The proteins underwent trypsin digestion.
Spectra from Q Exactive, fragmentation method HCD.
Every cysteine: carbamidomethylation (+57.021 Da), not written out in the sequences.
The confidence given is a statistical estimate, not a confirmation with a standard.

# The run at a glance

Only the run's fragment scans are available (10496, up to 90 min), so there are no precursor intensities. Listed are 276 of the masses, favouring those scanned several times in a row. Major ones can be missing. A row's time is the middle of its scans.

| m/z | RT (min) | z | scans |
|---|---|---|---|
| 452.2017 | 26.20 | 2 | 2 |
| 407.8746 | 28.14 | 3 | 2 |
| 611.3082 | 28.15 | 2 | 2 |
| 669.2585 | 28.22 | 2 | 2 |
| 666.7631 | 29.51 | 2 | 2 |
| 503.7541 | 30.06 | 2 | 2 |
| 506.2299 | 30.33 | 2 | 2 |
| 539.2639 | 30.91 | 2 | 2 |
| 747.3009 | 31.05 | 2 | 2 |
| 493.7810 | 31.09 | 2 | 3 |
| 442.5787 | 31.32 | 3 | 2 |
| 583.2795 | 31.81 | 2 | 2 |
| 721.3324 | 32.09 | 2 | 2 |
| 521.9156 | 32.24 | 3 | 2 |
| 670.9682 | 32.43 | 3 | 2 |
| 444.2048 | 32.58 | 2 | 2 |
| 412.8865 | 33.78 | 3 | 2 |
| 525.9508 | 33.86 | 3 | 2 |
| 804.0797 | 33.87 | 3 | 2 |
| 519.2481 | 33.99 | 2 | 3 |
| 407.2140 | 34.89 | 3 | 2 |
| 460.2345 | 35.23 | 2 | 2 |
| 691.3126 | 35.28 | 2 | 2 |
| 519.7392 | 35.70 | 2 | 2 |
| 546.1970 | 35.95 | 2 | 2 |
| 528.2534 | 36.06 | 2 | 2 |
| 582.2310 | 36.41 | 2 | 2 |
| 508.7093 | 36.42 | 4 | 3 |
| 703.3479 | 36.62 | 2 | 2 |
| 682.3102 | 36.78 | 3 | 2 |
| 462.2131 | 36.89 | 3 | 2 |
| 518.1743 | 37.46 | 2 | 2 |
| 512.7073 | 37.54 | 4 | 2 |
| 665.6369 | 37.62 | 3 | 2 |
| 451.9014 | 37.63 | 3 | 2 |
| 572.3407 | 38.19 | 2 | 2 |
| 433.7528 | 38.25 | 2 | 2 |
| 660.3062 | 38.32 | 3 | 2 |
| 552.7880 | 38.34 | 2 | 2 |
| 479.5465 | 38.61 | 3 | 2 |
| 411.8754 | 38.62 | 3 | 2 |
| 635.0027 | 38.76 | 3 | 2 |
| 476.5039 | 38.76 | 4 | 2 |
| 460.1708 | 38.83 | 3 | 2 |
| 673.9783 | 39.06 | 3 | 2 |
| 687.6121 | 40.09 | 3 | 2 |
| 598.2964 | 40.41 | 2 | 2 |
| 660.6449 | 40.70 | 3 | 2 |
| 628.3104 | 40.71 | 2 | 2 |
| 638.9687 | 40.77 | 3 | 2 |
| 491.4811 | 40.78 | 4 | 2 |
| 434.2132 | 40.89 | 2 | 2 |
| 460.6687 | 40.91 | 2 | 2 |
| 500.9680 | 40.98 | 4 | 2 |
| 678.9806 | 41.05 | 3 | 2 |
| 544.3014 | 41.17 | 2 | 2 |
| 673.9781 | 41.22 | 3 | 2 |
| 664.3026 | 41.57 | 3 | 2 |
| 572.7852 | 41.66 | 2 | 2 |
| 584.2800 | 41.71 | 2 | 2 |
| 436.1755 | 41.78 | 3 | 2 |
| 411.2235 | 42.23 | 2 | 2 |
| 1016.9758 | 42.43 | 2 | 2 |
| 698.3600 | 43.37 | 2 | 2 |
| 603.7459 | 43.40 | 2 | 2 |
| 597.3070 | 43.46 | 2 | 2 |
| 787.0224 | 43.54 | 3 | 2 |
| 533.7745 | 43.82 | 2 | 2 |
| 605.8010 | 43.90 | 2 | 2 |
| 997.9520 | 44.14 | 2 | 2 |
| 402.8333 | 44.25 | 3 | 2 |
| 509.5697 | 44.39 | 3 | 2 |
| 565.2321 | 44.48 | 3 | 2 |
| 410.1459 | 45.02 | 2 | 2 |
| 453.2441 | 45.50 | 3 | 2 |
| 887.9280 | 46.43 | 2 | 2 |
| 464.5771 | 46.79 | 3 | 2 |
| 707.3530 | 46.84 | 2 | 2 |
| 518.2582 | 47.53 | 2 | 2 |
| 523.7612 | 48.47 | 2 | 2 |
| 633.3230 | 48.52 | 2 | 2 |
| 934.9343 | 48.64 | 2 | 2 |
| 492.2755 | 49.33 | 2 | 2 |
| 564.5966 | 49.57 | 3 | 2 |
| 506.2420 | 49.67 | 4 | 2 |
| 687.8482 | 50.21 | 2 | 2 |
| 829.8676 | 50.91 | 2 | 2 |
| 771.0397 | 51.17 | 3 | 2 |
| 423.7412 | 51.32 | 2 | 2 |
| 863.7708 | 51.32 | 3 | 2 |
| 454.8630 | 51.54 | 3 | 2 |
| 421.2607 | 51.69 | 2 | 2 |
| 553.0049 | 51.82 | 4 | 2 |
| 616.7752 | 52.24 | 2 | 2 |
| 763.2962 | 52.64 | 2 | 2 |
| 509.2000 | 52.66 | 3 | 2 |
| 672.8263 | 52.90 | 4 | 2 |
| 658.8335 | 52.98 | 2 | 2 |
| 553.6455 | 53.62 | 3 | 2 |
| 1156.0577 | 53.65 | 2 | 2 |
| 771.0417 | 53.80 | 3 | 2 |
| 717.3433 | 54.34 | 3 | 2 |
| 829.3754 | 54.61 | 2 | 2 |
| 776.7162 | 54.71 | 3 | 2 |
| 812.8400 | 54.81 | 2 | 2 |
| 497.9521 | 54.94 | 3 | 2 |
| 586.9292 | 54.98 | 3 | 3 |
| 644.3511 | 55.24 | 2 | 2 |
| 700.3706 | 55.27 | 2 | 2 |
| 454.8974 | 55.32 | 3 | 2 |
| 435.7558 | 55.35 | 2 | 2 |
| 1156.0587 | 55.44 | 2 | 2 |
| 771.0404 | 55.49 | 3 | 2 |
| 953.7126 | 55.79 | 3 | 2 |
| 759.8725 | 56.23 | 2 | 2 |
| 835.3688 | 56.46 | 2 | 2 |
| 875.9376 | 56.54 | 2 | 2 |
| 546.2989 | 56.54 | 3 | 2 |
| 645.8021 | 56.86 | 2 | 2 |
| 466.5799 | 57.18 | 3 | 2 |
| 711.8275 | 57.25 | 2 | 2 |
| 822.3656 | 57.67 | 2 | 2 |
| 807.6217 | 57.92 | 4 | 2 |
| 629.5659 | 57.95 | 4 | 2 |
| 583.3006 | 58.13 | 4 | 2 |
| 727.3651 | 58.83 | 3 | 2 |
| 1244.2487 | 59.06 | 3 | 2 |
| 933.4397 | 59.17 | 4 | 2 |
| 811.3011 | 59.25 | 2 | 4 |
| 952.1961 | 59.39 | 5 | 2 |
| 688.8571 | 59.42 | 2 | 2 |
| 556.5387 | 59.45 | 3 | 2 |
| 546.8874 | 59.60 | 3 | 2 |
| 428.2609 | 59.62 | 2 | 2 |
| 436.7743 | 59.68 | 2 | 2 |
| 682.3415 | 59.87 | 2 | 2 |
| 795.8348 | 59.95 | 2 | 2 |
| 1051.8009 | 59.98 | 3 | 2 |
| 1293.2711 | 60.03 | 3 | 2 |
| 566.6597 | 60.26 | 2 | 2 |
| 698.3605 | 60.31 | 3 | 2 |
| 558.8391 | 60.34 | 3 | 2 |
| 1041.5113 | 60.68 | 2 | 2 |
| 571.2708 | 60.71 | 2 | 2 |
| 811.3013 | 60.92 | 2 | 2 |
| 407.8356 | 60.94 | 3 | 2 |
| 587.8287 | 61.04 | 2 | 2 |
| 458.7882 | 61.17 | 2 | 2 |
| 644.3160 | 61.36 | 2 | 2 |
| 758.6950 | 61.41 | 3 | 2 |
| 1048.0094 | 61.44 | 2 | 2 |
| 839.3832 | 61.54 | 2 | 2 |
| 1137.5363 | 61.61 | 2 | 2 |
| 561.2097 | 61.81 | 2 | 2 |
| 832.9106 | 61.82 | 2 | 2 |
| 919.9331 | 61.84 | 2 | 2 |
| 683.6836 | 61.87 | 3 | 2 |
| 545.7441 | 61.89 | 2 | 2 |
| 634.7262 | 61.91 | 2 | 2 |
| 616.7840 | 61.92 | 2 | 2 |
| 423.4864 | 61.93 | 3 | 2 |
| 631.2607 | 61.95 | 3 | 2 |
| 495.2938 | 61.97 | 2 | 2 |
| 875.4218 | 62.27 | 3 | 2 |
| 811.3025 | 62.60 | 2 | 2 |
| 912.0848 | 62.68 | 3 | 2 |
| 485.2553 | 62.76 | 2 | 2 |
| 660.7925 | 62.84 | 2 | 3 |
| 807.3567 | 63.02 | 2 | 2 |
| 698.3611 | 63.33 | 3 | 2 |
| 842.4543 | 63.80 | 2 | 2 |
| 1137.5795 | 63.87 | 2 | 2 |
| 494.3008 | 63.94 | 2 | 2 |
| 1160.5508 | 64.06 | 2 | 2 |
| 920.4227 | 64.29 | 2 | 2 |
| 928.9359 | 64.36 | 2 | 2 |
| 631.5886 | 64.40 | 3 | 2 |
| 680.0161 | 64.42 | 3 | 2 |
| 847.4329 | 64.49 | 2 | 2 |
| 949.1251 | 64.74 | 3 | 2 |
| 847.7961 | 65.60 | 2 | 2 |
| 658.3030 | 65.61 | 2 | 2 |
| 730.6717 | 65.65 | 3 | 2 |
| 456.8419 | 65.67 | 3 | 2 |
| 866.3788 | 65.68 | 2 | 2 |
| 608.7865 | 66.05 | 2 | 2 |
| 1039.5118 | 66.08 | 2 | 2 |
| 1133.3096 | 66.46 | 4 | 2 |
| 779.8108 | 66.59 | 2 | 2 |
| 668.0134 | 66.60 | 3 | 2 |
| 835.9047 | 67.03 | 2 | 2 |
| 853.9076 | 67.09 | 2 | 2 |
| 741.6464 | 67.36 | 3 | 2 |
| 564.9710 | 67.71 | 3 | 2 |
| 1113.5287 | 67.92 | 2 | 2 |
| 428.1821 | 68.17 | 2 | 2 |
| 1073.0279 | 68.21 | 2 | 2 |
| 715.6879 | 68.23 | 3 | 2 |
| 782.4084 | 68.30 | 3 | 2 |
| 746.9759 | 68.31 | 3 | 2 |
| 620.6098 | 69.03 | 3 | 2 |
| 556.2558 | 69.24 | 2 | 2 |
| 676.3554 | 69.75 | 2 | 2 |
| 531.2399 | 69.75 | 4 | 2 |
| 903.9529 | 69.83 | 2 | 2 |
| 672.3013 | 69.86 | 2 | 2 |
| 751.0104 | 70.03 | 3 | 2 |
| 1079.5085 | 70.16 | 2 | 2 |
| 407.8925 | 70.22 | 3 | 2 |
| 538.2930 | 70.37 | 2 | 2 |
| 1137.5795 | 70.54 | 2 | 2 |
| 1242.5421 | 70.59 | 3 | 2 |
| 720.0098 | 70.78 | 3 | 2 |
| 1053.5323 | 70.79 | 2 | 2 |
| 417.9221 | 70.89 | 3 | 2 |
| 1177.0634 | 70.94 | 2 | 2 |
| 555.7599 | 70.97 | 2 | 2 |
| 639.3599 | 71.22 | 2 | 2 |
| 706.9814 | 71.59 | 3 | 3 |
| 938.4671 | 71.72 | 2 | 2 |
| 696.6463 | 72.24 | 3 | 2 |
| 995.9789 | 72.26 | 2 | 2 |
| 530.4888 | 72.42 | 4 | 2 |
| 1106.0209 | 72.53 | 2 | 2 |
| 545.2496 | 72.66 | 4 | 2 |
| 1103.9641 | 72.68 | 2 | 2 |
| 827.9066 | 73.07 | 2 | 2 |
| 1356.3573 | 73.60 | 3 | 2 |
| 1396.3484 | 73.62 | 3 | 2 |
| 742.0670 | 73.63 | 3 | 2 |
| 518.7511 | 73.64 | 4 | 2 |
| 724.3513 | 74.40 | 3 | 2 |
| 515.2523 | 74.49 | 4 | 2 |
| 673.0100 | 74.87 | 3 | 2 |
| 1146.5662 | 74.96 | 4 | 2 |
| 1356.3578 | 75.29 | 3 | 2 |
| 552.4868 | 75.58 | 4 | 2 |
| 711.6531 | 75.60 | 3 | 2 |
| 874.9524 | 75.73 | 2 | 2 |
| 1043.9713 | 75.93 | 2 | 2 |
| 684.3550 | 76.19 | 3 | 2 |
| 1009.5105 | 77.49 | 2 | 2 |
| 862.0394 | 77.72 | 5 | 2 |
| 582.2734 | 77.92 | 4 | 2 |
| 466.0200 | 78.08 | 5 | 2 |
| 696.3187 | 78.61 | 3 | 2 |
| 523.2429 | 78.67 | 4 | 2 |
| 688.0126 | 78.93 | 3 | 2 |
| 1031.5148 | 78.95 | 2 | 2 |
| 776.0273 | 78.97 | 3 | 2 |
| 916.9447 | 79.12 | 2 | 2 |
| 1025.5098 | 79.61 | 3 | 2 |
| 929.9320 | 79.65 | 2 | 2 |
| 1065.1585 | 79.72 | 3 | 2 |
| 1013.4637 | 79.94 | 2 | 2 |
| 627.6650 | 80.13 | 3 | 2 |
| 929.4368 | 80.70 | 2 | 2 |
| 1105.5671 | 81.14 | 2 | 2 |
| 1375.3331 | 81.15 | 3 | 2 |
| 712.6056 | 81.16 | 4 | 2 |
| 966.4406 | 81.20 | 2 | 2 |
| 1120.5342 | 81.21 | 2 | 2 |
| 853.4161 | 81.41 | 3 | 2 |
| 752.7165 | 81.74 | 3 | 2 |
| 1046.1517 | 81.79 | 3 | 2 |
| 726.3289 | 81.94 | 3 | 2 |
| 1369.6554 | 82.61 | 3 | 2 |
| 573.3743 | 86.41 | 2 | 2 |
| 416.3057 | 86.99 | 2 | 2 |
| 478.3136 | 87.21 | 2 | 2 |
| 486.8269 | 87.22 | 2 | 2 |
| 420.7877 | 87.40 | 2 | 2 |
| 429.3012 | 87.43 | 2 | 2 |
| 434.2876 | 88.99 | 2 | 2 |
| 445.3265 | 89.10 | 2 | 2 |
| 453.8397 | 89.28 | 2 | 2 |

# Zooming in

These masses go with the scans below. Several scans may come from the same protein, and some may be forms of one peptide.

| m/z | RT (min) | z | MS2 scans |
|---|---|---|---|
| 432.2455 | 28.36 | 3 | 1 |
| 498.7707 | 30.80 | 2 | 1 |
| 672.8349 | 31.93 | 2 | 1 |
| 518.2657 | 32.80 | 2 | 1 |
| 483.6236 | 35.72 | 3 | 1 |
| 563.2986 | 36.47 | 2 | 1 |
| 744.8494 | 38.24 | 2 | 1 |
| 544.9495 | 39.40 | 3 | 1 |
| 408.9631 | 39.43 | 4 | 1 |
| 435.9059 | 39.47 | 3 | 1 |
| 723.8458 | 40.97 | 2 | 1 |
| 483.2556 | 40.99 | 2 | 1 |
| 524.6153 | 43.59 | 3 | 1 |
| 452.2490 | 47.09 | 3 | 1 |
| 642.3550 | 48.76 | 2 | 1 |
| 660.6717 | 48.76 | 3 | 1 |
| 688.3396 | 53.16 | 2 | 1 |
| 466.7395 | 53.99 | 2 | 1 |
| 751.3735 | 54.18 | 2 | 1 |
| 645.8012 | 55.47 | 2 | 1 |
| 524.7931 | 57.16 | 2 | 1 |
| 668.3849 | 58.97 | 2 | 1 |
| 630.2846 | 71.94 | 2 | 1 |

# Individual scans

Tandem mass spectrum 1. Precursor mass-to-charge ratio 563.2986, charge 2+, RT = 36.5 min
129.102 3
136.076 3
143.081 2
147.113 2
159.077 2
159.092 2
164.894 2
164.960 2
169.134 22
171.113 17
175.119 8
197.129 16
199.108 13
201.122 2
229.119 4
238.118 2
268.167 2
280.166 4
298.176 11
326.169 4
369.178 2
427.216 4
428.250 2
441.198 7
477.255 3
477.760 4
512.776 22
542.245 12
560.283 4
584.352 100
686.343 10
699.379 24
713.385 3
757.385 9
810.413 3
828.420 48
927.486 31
Match: TPVEDPAAAVR
Estimated probability: 99%
Peak identities: internal AA = 143.08 | internal PV-CO = 169.13 | a(2) = 171.11 | y(1) = 175.12 | internal PV = 197.13 | b(2) = 199.11 | internal VE-CO = 201.12 | internal VE = 229.12 | b(3)-H2O = 280.17 | b(3) = 298.18 | internal PVE = 326.17 | b(4) = 427.22 | internal PVED = 441.20 | y(10) 2+ = 512.78 | b(5) = 542.25 | y(6) = 584.35 | y(7) = 699.38 | y(8)-H2O = 810.41 | y(8) = 828.42 | y(9) = 927.49

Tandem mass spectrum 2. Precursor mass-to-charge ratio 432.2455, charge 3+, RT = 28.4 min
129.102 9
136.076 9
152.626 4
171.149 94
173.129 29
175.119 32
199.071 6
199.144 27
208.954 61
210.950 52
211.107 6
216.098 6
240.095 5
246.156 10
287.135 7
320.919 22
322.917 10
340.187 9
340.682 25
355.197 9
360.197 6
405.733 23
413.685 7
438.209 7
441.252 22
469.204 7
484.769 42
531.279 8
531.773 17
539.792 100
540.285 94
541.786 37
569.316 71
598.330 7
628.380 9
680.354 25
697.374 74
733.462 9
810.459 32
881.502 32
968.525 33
Match: VVQSAIQHSVAR
Estimated probability: 99%
Peak identities: a(2) = 171.15 | y(1) = 175.12 | b(2) = 199.14 | internal QS = 216.10 | y(2) = 246.16 | internal QSA = 287.14 | y(6)-H2O 2+ = 340.19 | y(6)-NH3 2+ = 340.68 | y(7) 2+ = 405.73 | y(8) 2+ = 441.25 | y(9) 2+ = 484.77 | y(10)-H2O 2+ = 539.79 | y(10)-NH3 2+ = 540.29 | y(5) = 569.32 | y(11) 2+ = 598.33 | y(6)-NH3 = 680.35 | y(6) = 697.37 | y(7) = 810.46 | y(8) = 881.50 | y(9) = 968.53

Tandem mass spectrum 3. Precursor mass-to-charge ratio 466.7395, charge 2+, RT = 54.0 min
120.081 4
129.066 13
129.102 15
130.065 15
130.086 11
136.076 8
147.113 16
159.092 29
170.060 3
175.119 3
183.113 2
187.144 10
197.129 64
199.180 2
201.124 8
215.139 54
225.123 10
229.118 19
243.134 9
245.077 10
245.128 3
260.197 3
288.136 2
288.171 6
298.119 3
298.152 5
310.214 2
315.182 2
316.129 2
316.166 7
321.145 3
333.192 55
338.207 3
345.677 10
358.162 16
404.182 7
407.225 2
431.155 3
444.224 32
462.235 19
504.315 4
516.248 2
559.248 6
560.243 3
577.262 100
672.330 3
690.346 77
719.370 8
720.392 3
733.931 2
Match: EILDEWK
Estimated probability: 99%
Peak identities: y(1)-H2O = 129.10 | y(1)-NH3 = 130.09 | y(1) = 147.11 | immonium W = 159.09 | internal LD-CO = 201.12 | a(2) = 215.14 | b(2)-H2O = 225.12 | internal LD = 229.12 | b(2) = 243.13 | internal DE = 245.08 | internal EW-CO = 288.14 | internal EW-H2O = 298.12 | y(2)-H2O = 315.18 | internal EW = 316.13 | y(2)-NH3 = 316.17 | y(2) = 333.19 | b(3)-H2O = 338.21 | y(5) 2+ = 345.68 | internal LDE = 358.16 | internal DEW = 431.16 | y(3)-H2O = 444.22 | y(3) = 462.24 | y(4)-H2O = 559.25 | y(4) = 577.26 | y(5)-H2O = 672.33 | y(5) = 690.35

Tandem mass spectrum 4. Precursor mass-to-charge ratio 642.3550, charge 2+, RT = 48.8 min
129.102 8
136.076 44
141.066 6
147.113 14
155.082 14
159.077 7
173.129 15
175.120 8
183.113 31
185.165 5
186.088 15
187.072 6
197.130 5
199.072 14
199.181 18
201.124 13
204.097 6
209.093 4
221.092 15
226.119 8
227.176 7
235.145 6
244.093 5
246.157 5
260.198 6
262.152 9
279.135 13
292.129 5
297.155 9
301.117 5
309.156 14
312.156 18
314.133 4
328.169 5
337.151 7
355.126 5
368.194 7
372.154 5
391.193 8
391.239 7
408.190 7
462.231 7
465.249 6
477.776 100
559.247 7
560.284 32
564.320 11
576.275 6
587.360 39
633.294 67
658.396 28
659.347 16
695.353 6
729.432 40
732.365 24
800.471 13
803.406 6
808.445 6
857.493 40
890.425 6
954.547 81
Match: ISEPGAAAPVMLK
Estimated probability: 99%
Peak identities: y(1)-H2O = 129.10 | y(1) = 147.11 | internal PG = 155.08 | a(2) = 173.13 | b(2)-H2O = 183.11 | internal PV = 197.13 | b(2) = 201.12 | internal PGA = 226.12 | y(2) = 260.20 | internal PGAA = 297.16 | b(3)-H2O = 312.16 | internal SEP = 314.13 | internal PVM = 328.17 | internal PGAAA = 368.19 | y(3) = 391.24 | internal PGAAAP = 465.25 | y(10) 2+ = 477.78 | y(5) = 587.36 | y(6) = 658.40 | y(7) = 729.43 | y(8) = 800.47 | y(9) = 857.49 | y(10) = 954.55

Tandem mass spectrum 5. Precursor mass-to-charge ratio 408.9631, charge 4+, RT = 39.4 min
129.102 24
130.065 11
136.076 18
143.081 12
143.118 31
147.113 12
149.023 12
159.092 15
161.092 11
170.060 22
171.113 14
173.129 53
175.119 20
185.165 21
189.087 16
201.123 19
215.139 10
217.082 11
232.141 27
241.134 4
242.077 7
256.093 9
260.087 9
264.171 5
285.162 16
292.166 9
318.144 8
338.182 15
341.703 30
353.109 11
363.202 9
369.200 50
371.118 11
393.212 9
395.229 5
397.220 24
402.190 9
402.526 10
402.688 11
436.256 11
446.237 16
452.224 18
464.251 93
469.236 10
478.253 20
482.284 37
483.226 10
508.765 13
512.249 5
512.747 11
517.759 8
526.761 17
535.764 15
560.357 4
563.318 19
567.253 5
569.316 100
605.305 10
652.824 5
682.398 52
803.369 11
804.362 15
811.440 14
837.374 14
Match: KYTAVDGSELSLHGR
Estimated probability: 99%
Peak identities: immonium Y = 136.08 | internal AV-CO = 143.12 | internal AV = 171.11 | internal LS-CO = 173.13 | y(1) = 175.12 | internal SE-CO = 189.09 | internal LS = 201.12 | internal SE = 217.08 | y(2) = 232.14 | internal DGS-H2O = 242.08 | internal DGS = 260.09 | a(2) = 264.17 | y(5) 2+ = 285.16 | b(2) = 292.17 | internal SLH = 338.18 | y(6) 2+ = 341.70 | y(3) = 369.20 | b(3) = 393.21 | y(7)-H2O 2+ = 397.22 | a(4) = 436.26 | b(4)-H2O = 446.24 | b(4) = 464.25 | y(9) 2+ = 478.25 | y(4) = 482.28 | y(10)-H2O 2+ = 526.76 | y(10) 2+ = 535.76 | b(5) = 563.32 | y(5) = 569.32 | y(6) = 682.40 | y(7) = 811.44

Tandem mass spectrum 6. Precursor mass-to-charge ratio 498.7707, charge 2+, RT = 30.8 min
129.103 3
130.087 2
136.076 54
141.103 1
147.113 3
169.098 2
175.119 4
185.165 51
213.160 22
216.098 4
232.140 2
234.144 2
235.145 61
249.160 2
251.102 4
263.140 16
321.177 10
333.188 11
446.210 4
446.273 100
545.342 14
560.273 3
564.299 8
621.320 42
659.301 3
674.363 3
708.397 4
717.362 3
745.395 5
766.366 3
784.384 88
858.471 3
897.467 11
Match: VLYGGSVSSK
Estimated probability: 99%
Peak identities: y(1)-H2O = 129.10 | y(1)-NH3 = 130.09 | immonium Y = 136.08 | y(1) = 147.11 | a(2) = 185.17 | b(2) = 213.16 | y(2) = 234.14 | y(3) = 321.18 | y(6) = 564.30 | y(7) = 621.32 | b(8)-H2O = 745.40 | y(8)-H2O = 766.37 | y(8) = 784.38 | y(9) = 897.47

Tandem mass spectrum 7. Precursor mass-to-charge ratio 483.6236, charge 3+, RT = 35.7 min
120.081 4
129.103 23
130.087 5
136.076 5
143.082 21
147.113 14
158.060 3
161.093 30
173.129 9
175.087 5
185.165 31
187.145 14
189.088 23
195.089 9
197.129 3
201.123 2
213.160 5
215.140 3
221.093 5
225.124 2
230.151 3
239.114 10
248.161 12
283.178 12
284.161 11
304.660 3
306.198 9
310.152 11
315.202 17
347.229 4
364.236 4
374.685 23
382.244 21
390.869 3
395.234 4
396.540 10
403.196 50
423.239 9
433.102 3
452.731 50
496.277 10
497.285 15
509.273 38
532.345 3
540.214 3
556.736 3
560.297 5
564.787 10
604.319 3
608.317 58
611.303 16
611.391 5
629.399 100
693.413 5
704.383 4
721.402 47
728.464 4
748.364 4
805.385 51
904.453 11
Match: THAIGQIVPGKVTK
Estimated probability: 99%
Peak identities: y(1)-H2O = 129.10 | y(1)-NH3 = 130.09 | y(1) = 147.11 | y(2)-H2O = 230.15 | b(2) = 239.11 | y(2) = 248.16 | internal PGK = 283.18 | b(6) 2+ = 304.66 | y(6)-H2O 2+ = 306.20 | b(3) = 310.15 | y(6) 2+ = 315.20 | y(3) = 347.23 | internal VPGK = 382.24 | b(4) = 423.24 | y(5) = 532.35 | b(6) = 608.32 | y(6)-H2O = 611.39 | y(6) = 629.40 | b(7) = 721.40 | y(7) = 728.46

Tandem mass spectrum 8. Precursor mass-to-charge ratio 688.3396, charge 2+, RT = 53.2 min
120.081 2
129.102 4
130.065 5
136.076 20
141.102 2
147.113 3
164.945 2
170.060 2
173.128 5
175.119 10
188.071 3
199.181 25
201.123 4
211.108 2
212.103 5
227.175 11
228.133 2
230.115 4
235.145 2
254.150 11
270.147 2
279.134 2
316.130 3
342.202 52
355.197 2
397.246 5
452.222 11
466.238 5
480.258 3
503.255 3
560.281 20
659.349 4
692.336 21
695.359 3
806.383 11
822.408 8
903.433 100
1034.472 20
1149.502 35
Match: ILDMPNPEYQR
Estimated probability: 99%
Peak identities: immonium Y = 136.08 | y(1) = 175.12 | a(2) = 199.18 | internal PN = 212.10 | b(2) = 227.18 | b(3) = 342.20 | y(7) 2+ = 452.22 | y(3) = 466.24 | y(5) = 692.34 | y(6) = 806.38 | y(7) = 903.43 | y(8) = 1034.47 | y(9) = 1149.50

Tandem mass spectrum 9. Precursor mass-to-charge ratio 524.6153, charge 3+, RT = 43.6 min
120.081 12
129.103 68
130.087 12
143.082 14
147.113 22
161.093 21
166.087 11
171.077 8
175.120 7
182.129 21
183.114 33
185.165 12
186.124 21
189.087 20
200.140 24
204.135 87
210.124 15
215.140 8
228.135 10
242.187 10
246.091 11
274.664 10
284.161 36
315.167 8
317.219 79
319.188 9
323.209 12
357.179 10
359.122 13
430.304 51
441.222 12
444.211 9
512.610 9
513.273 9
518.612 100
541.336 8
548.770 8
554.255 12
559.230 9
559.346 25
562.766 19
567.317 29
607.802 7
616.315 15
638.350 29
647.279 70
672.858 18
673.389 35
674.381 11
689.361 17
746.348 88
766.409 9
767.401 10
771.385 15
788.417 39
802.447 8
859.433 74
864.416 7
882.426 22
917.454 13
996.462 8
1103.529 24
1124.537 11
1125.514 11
Match: QVLKDAEDNEILGK
Estimated probability: 99%
Peak identities: y(1)-H2O = 129.10 | y(1)-NH3 = 130.09 | y(1) = 147.11 | y(2)-H2O = 186.12 | a(2) = 200.14 | y(2) = 204.14 | b(2)-H2O = 210.12 | b(2) = 228.14 | internal LK = 242.19 | b(5)-NH3 2+ = 284.16 | internal KDA = 315.17 | y(3) = 317.22 | b(6)-H2O 2+ = 319.19 | b(3)-H2O = 323.21 | internal NEI = 357.18 | internal EDN = 359.12 | y(4) = 430.30 | b(8)-H2O 2+ = 441.22 | internal KDAE = 444.21 | parent-H2O 3+ = 518.61 | y(5)-H2O = 541.34 | y(5) = 559.35 | b(10)-H2O 2+ = 562.77 | b(5)-NH3 = 567.32 | y(11)-NH3 2+ = 607.80 | y(11) 2+ = 616.32 | b(6)-NH3 = 638.35 | y(12) 2+ = 672.86 | y(6) = 673.39 | b(7)-H2O = 766.41 | b(7)-NH3 = 767.40 | y(7)-NH3 = 771.39 | y(7) = 788.42 | b(8)-NH3 = 882.43 | y(8) = 917.45 | b(9)-NH3 = 996.46 | y(10) = 1103.53 | b(10)-NH3 = 1125.51

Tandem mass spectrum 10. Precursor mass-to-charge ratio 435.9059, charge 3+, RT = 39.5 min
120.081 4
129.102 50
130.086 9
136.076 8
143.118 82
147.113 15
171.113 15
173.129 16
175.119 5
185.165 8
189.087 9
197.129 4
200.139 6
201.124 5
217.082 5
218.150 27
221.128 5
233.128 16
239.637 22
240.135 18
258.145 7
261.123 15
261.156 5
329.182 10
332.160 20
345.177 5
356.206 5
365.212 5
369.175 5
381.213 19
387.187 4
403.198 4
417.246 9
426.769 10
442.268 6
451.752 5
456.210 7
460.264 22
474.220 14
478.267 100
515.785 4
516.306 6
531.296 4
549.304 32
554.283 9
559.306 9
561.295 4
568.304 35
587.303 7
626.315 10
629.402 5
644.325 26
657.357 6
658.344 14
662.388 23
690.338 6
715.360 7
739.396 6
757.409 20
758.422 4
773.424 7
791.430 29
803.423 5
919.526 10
Match: GLSEKEIAPYAK
Estimated probability: 99%
Peak identities: y(1)-H2O = 129.10 | y(1)-NH3 = 130.09 | immonium Y = 136.08 | a(2) = 143.12 | y(1) = 147.11 | b(2) = 171.11 | internal SE-CO = 189.09 | y(2)-H2O = 200.14 | y(2)-NH3 = 201.12 | internal SE = 217.08 | y(2) = 218.15 | internal PY-CO = 233.13 | y(4) 2+ = 239.64 | b(3)-H2O = 240.14 | b(3) = 258.15 | internal PY = 261.12 | internal APY = 332.16 | internal SEK = 345.18 | b(4)-H2O = 369.18 | y(3) = 381.21 | b(4) = 387.19 | internal APYA = 403.20 | internal KEIA = 442.27 | y(8)-NH3 2+ = 451.75 | y(8) 2+ = 460.26 | internal SEKE = 474.22 | y(4) = 478.27 | y(9)-H2O 2+ = 515.79 | y(5) = 549.30 | y(10) 2+ = 568.30 | b(6)-H2O = 626.32 | b(6) = 644.33 | y(6) = 662.39 | b(7)-H2O = 739.40 | b(7) = 757.41 | y(7)-H2O = 773.42 | y(7) = 791.43 | y(8) = 919.53

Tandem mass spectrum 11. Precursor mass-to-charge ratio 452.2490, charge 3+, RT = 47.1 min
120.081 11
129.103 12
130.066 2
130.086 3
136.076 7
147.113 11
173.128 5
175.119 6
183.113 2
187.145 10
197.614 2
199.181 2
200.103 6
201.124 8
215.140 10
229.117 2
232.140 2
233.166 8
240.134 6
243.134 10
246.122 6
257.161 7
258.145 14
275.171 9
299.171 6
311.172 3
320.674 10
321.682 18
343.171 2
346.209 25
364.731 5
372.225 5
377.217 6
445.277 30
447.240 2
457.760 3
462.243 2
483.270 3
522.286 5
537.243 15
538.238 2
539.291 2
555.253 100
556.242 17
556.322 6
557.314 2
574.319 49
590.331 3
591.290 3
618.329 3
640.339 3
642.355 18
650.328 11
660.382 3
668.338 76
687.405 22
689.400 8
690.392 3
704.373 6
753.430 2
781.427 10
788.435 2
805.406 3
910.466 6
Match: ERGPDILEVAQK
Estimated probability: 99%
Peak identities: y(1)-H2O = 129.10 | y(1)-NH3 = 130.09 | y(1) = 147.11 | internal AQ = 200.10 | internal DI-CO = 201.12 | internal LE-CO = 215.14 | internal DI = 229.12 | internal LE = 243.13 | y(2)-H2O = 257.16 | y(2)-NH3 = 258.15 | y(2) = 275.17 | internal VAQ = 299.17 | b(3) = 343.17 | y(3) = 346.21 | y(4) = 445.28 | b(5)-H2O = 537.24 | b(5) = 555.25 | y(5) = 574.32 | a(6) = 640.34 | b(6)-H2O = 650.33 | b(6) = 668.34 | y(6) = 687.41 | a(7) = 753.43 | b(7) = 781.43 | b(8) = 910.47

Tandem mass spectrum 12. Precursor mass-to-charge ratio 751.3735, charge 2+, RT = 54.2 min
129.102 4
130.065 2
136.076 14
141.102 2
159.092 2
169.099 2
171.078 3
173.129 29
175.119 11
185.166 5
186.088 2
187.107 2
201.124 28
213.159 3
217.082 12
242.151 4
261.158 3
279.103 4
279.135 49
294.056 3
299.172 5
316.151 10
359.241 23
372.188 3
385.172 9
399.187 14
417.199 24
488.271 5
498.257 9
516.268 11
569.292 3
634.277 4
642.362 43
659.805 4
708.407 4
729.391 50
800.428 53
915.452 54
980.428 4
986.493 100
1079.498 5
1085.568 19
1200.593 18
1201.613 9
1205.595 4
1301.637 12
Match: SLTDVADASPADALR
Estimated probability: 90%
Peak identities: internal PA-CO = 141.10 | internal PA = 169.10 | a(2) = 173.13 | y(1) = 175.12 | b(2) = 201.12 | internal TD = 217.08 | internal TDV = 316.15 | y(3) = 359.24 | b(4)-H2O = 399.19 | b(4) = 417.20 | a(5) = 488.27 | b(5)-H2O = 498.26 | b(5) = 516.27 | b(6)-H2O = 569.29 | y(6) = 642.36 | y(7) = 729.39 | y(8) = 800.43 | y(9) = 915.45 | y(10) = 986.49 | y(11) = 1085.57 | y(12) = 1200.59 | y(13) = 1301.64

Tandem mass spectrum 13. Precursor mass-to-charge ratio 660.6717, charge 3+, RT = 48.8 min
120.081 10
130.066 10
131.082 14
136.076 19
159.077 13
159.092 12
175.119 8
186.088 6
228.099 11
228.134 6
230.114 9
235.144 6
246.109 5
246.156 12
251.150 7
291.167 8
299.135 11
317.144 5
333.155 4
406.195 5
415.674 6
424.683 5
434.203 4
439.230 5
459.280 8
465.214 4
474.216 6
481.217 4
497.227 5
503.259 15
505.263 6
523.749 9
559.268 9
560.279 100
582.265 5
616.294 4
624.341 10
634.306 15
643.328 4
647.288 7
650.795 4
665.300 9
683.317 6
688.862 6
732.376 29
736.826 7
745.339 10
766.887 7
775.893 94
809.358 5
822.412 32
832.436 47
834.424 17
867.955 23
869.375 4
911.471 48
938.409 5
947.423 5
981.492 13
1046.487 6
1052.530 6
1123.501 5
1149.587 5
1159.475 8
Match: SASALSSEQSDRLASTLTR
Estimated probability: 99%
Peak identities: a(2) = 131.08 | b(2) = 159.08 | y(1) = 175.12 | b(3)-H2O = 228.10 | internal ASA = 230.11 | b(3) = 246.11 | b(4)-H2O = 299.14 | b(4) = 317.14 | y(8) 2+ = 459.28 | y(11) 2+ = 624.34 | y(12) 2+ = 688.86 | y(13) 2+ = 732.38 | y(14)-H2O 2+ = 766.89 | y(14) 2+ = 775.89 | y(15) 2+ = 832.44 | y(16) 2+ = 867.96 | y(17) 2+ = 911.47

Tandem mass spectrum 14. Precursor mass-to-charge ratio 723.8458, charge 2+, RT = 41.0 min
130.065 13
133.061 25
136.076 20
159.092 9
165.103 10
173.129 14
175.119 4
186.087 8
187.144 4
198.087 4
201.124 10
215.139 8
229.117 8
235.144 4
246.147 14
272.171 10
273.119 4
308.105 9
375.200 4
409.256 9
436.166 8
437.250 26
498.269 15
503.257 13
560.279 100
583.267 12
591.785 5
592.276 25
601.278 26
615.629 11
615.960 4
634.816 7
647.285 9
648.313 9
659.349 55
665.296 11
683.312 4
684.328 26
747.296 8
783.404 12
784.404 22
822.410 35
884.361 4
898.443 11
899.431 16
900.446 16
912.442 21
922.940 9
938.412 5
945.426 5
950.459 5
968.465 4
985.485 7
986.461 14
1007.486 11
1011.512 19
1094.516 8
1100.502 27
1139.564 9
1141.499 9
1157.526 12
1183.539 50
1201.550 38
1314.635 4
Match: FCQVEVGEPEPR
Estimated probability: 90%
Peak identities: y(1) = 175.12 | y(2) = 272.17 | b(2) = 308.11 | b(3) = 436.17 | y(4) = 498.27 | y(6) = 684.33 | y(7) = 783.40 | y(8) = 912.44 | y(9) = 1011.51 | y(10) = 1139.56

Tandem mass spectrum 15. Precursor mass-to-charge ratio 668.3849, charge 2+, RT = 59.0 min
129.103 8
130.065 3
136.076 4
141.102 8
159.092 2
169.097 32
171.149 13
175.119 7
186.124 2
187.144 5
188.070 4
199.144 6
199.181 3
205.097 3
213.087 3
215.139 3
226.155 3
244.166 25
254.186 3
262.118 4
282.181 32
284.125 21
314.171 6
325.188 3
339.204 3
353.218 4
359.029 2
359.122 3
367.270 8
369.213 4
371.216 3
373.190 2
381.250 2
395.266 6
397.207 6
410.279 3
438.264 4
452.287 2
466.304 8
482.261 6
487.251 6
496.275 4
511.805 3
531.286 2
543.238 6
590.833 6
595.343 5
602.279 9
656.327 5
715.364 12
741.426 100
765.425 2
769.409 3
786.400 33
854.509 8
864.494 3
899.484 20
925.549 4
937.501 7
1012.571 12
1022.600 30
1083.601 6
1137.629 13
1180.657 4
Match: VVDPAIPLAAVDR
Estimated probability: 99%
Peak identities: a(2) = 171.15 | y(1) = 175.12 | b(2) = 199.14 | internal PAI = 282.18 | internal DPA = 284.13 | b(3) = 314.17 | internal PLAA = 353.22 | y(7) 2+ = 371.22 | internal AIPL = 395.27 | internal DPAI = 397.21 | internal PLAAV = 452.29 | b(5) = 482.26 | y(10) 2+ = 511.81 | y(5) = 531.29 | b(6) = 595.34 | y(7) = 741.43 | y(8) = 854.51 | y(9) = 925.55 | y(10) = 1022.60 | y(11) = 1137.63

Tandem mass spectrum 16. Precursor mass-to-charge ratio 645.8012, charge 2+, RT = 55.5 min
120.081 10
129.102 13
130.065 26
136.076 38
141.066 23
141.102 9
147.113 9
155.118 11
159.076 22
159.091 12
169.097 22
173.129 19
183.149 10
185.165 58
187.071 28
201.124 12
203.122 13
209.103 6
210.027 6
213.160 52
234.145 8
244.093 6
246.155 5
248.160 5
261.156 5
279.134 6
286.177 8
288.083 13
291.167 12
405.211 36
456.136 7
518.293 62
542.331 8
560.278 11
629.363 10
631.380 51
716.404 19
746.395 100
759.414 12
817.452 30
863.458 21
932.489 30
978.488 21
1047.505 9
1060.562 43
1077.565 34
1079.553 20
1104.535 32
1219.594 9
Match: ADGDDWILNGSK
Estimated probability: 99%
Peak identities: y(1)-H2O = 129.10 | y(1) = 147.11 | a(2) = 159.08 | immonium W = 159.09 | b(2) = 187.07 | y(2) = 234.15 | b(3) = 244.09 | internal DGD = 288.08 | y(3) = 291.17 | y(4) = 405.21 | b(5)-H2O = 456.14 | y(5) = 518.29 | y(6) = 631.38 | y(7) = 817.45 | y(8) = 932.49 | y(9) = 1047.51 | y(10) = 1104.54

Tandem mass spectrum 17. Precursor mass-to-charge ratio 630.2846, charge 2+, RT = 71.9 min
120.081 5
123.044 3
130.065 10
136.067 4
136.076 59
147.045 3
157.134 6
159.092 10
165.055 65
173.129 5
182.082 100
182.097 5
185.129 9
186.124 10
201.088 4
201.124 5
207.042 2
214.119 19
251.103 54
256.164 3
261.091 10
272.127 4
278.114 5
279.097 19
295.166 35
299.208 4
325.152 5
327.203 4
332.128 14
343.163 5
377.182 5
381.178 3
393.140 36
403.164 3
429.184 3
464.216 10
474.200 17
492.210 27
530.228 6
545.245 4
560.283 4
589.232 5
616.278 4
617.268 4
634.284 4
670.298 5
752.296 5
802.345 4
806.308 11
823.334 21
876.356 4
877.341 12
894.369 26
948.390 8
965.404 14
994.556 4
Match: DYNVMEAAALY
Estimated probability: 99%
Peak identities: immonium Y = 136.08 | internal AL-CO = 157.13 | y(1) = 182.08 | internal AL = 185.13 | internal NV-CO = 186.12 | internal EA = 201.09 | internal NV = 214.12 | a(2) = 251.10 | internal AAL = 256.16 | b(2)-H2O = 261.09 | internal EAA = 272.13 | internal YN = 278.11 | b(2) = 279.10 | y(2) = 295.17 | internal AAAL = 327.20 | internal MEA = 332.13 | internal EAAA = 343.16 | internal YNV = 377.18 | b(3) = 393.14 | internal MEAA = 403.16 | a(4) = 464.22 | b(4)-H2O = 474.20 | b(4) = 492.21 | b(6) = 752.30 | b(7)-NH3 = 806.31 | b(7) = 823.33 | b(8)-H2O = 876.36 | b(8)-NH3 = 877.34 | b(8) = 894.37 | b(9) = 965.40

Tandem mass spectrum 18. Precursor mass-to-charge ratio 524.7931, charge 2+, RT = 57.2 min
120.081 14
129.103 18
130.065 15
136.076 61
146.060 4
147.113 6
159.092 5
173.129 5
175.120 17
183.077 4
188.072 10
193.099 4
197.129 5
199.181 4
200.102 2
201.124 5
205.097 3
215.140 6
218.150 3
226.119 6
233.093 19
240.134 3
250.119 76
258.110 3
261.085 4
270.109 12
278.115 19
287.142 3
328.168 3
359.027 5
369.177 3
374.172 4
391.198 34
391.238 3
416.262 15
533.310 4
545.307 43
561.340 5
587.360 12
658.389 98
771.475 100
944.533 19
Match: NYLIEQLR
Estimated probability: 99%
Peak identities: immonium Y = 136.08 | y(1) = 175.12 | a(2) = 250.12 | internal EQ = 258.11 | b(2)-NH3 = 261.09 | b(2) = 278.12 | b(3)-NH3 = 374.17 | b(3) = 391.20 | y(3) = 416.26 | y(4) = 545.31 | y(5) = 658.39 | y(6) = 771.48

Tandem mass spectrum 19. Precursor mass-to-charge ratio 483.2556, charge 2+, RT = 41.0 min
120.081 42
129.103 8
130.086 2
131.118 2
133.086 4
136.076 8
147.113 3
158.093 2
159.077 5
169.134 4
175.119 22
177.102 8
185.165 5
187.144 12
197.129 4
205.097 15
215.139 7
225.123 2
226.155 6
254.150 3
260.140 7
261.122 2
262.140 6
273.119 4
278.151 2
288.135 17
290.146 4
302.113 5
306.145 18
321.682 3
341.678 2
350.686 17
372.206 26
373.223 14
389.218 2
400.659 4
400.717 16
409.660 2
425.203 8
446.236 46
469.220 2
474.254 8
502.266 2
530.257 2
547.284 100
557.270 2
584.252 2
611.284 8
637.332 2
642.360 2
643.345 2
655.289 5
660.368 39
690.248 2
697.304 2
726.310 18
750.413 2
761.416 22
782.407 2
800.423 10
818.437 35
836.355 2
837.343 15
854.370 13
Match: FGTLTGVDR
Estimated probability: 99%
Peak identities: immonium F = 120.08 | y(1)-NH3 = 158.09 | internal GT = 159.08 | y(1) = 175.12 | a(2) = 177.10 | internal TL-CO = 187.14 | internal TL-H2O = 197.13 | b(2) = 205.10 | internal TL = 215.14 | y(2)-NH3 = 273.12 | a(3) = 278.15 | b(3)-H2O = 288.14 | y(2) = 290.15 | b(3) = 306.15 | y(6)-H2O 2+ = 321.68 | y(7)-H2O 2+ = 372.21 | y(3) = 389.22 | y(8)-H2O 2+ = 400.72 | y(4) = 446.24 | parent-H2O 2+ = 474.25 | b(5)-H2O = 502.27 | y(5)-NH3 = 530.26 | y(5) = 547.28 | y(6)-H2O = 642.36 | y(6)-NH3 = 643.35 | y(6) = 660.37 | y(7) = 761.42 | y(8)-H2O = 800.42 | y(8) = 818.44

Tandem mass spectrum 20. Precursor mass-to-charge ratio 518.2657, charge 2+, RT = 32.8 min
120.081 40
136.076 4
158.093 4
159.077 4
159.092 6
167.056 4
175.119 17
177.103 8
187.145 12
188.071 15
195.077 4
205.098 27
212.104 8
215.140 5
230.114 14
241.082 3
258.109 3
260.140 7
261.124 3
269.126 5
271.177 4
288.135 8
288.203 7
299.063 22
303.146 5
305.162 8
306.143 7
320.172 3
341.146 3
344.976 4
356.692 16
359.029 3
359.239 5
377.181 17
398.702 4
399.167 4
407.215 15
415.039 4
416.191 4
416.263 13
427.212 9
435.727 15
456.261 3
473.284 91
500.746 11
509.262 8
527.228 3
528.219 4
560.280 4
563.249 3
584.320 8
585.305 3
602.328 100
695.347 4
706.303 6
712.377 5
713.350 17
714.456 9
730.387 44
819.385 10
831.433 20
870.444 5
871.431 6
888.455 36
Match: FGTQEGGALR
Estimated probability: 99%
Peak identities: immonium F = 120.08 | y(1)-NH3 = 158.09 | internal GT = 159.08 | y(1) = 175.12 | a(2) = 177.10 | b(2) = 205.10 | internal TQ-H2O = 212.10 | internal TQ = 230.11 | internal QE = 258.11 | y(2)-NH3 = 271.18 | b(3)-H2O = 288.14 | y(2) = 288.20 | b(3) = 306.14 | y(7)-H2O 2+ = 356.69 | y(3) = 359.24 | y(8)-H2O 2+ = 407.22 | b(4)-H2O = 416.19 | y(4) = 416.26 | y(9)-H2O 2+ = 435.73 | y(5)-NH3 = 456.26 | y(5) = 473.28 | parent-H2O 2+ = 509.26 | b(5) = 563.25 | y(6)-H2O = 584.32 | y(6)-NH3 = 585.31 | y(6) = 602.33 | y(7)-H2O = 712.38 | y(7) = 730.39 | y(8) = 831.43 | y(9)-H2O = 870.44 | y(9)-NH3 = 871.43 | y(9) = 888.46

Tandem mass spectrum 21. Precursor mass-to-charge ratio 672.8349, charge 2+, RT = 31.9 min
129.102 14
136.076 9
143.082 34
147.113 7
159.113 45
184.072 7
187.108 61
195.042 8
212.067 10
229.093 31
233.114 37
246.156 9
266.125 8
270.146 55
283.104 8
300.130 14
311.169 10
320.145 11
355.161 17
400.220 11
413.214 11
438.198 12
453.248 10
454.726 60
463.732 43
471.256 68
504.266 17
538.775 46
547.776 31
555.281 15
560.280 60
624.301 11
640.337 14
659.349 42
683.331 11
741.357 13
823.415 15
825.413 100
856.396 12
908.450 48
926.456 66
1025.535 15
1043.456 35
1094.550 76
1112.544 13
Match: AAEKAPGAETVSVD
Estimated probability: 99%
Peak identities: b(2) = 143.08 | internal VS-CO = 159.11 | internal VS = 187.11 | y(2) = 233.11 | y(3) = 320.15 | internal PGAE = 355.16 | b(4) = 400.22 | b(9) 2+ = 413.21 | b(5)-H2O = 453.25 | b(10)-H2O 2+ = 454.73 | b(10) 2+ = 463.73 | b(5) = 471.26 | b(11)-H2O 2+ = 504.27 | b(12)-H2O 2+ = 547.78 | internal PGAETV = 555.28 | b(9) = 825.41 | y(9)-H2O = 856.40 | b(10)-H2O = 908.45 | b(10) = 926.46 | b(11) = 1025.54 | b(12)-H2O = 1094.55 | b(12) = 1112.54

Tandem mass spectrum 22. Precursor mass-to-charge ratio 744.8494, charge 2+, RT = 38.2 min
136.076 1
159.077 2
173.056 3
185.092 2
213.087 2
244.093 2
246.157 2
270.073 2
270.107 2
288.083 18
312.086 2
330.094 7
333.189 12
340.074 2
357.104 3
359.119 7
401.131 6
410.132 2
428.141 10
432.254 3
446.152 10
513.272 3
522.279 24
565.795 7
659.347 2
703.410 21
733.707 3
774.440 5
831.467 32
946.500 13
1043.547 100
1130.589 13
Match: DGDASPDGAGTLVSAR
Estimated probability: 99%
Peak identities: internal AS = 159.08 | b(2) = 173.06 | internal SP = 185.09 | internal PD = 213.09 | internal GDA = 244.09 | y(2) = 246.16 | b(3)-H2O = 270.07 | internal PDG = 270.11 | b(3) = 288.08 | y(3) = 333.19 | b(4) = 359.12 | b(5)-H2O = 428.14 | y(4) = 432.25 | b(5) = 446.15 | y(11)-H2O 2+ = 513.27 | y(11) 2+ = 522.28 | y(12) 2+ = 565.80 | y(7) = 703.41 | y(8) = 774.44 | y(9) = 831.47 | y(10) = 946.50 | y(11) = 1043.55 | y(12) = 1130.59

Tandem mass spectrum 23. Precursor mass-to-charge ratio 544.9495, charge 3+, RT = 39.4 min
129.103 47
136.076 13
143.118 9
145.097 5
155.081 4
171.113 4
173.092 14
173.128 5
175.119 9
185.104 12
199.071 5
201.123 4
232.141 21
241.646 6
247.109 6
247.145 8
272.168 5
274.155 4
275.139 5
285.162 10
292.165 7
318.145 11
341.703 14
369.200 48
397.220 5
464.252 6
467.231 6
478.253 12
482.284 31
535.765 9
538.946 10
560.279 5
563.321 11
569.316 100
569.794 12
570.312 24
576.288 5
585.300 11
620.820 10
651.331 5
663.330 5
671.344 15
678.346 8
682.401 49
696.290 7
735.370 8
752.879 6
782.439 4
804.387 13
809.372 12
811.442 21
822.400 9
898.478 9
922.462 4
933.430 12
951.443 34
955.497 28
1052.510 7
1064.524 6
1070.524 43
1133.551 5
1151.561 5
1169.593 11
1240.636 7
The same neutral mass as scan 5, at another charge and at about the same time. Shared peaks include scan 5's y(4), y(5), y(5) 2+, y(6), y(6) 2+, y(7), y(9) 2+ and y(10) 2+.
Match: KYTAVDGSELSLHGR
Estimated probability: 99%
Peak identities: immonium Y = 136.08 | internal AV-CO = 143.12 | internal TA-CO = 145.10 | internal TA-H2O = 155.08 | internal AV = 171.11 | internal TA = 173.09 | internal LS-CO = 173.13 | y(1) = 175.12 | y(3) 2+ = 185.10 | internal LS = 201.12 | y(2) = 232.14 | y(4) 2+ = 241.65 | b(2)-H2O = 274.16 | b(2)-NH3 = 275.14 | y(5) 2+ = 285.16 | b(2) = 292.17 | y(6) 2+ = 341.70 | y(3) = 369.20 | y(7)-H2O 2+ = 397.22 | b(4) = 464.25 | y(9) 2+ = 478.25 | y(4) = 482.28 | y(10) 2+ = 535.77 | parent-H2O 3+ = 538.95 | b(5) = 563.32 | y(5) = 569.32 | b(11) 2+ = 576.29 | y(11) 2+ = 585.30 | y(12) 2+ = 620.82 | y(13) 2+ = 671.34 | b(6) = 678.35 | y(6) = 682.40 | b(7) = 735.37 | y(14) 2+ = 752.88 | b(8)-H2O = 804.39 | y(7) = 811.44 | b(8) = 822.40 | y(8) = 898.48 | b(9)-H2O = 933.43 | b(9) = 951.44 | y(9) = 955.50 | y(10)-H2O = 1052.51 | b(10) = 1064.52 | y(10) = 1070.52 | b(11)-H2O = 1133.55 | b(11) = 1151.56 | y(11) = 1169.59 | y(12) = 1240.64

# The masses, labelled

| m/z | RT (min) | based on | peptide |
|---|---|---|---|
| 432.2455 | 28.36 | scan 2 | VVQSAIQHSVAR |
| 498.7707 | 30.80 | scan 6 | VLYGGSVSSK |
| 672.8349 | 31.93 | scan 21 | AAEKAPGAETVSVD |
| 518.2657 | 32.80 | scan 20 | FGTQEGGALR |
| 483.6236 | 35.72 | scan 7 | THAIGQIVPGKVTK |
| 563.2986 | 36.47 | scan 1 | TPVEDPAAAVR |
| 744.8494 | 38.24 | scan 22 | DGDASPDGAGTLVSAR |
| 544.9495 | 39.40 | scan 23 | KYTAVDGSELSLHGR |
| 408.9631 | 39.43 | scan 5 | KYTAVDGSELSLHGR |
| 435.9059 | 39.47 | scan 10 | GLSEKEIAPYAK |
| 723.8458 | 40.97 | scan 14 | FCQVEVGEPEPR |
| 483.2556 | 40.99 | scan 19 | FGTLTGVDR |
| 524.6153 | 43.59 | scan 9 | QVLKDAEDNEILGK |
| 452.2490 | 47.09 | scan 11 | ERGPDILEVAQK |
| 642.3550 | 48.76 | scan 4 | ISEPGAAAPVMLK |
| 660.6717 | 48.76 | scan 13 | SASALSSEQSDRLASTLTR |
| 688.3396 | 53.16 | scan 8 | ILDMPNPEYQR |
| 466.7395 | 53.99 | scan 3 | EILDEWK |
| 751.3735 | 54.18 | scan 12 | SLTDVADASPADALR |
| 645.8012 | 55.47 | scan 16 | ADGDDWILNGSK |
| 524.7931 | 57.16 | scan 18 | NYLIEQLR |
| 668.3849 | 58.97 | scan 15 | VVDPAIPLAAVDR |
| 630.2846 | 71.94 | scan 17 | DYNVMEAAALY |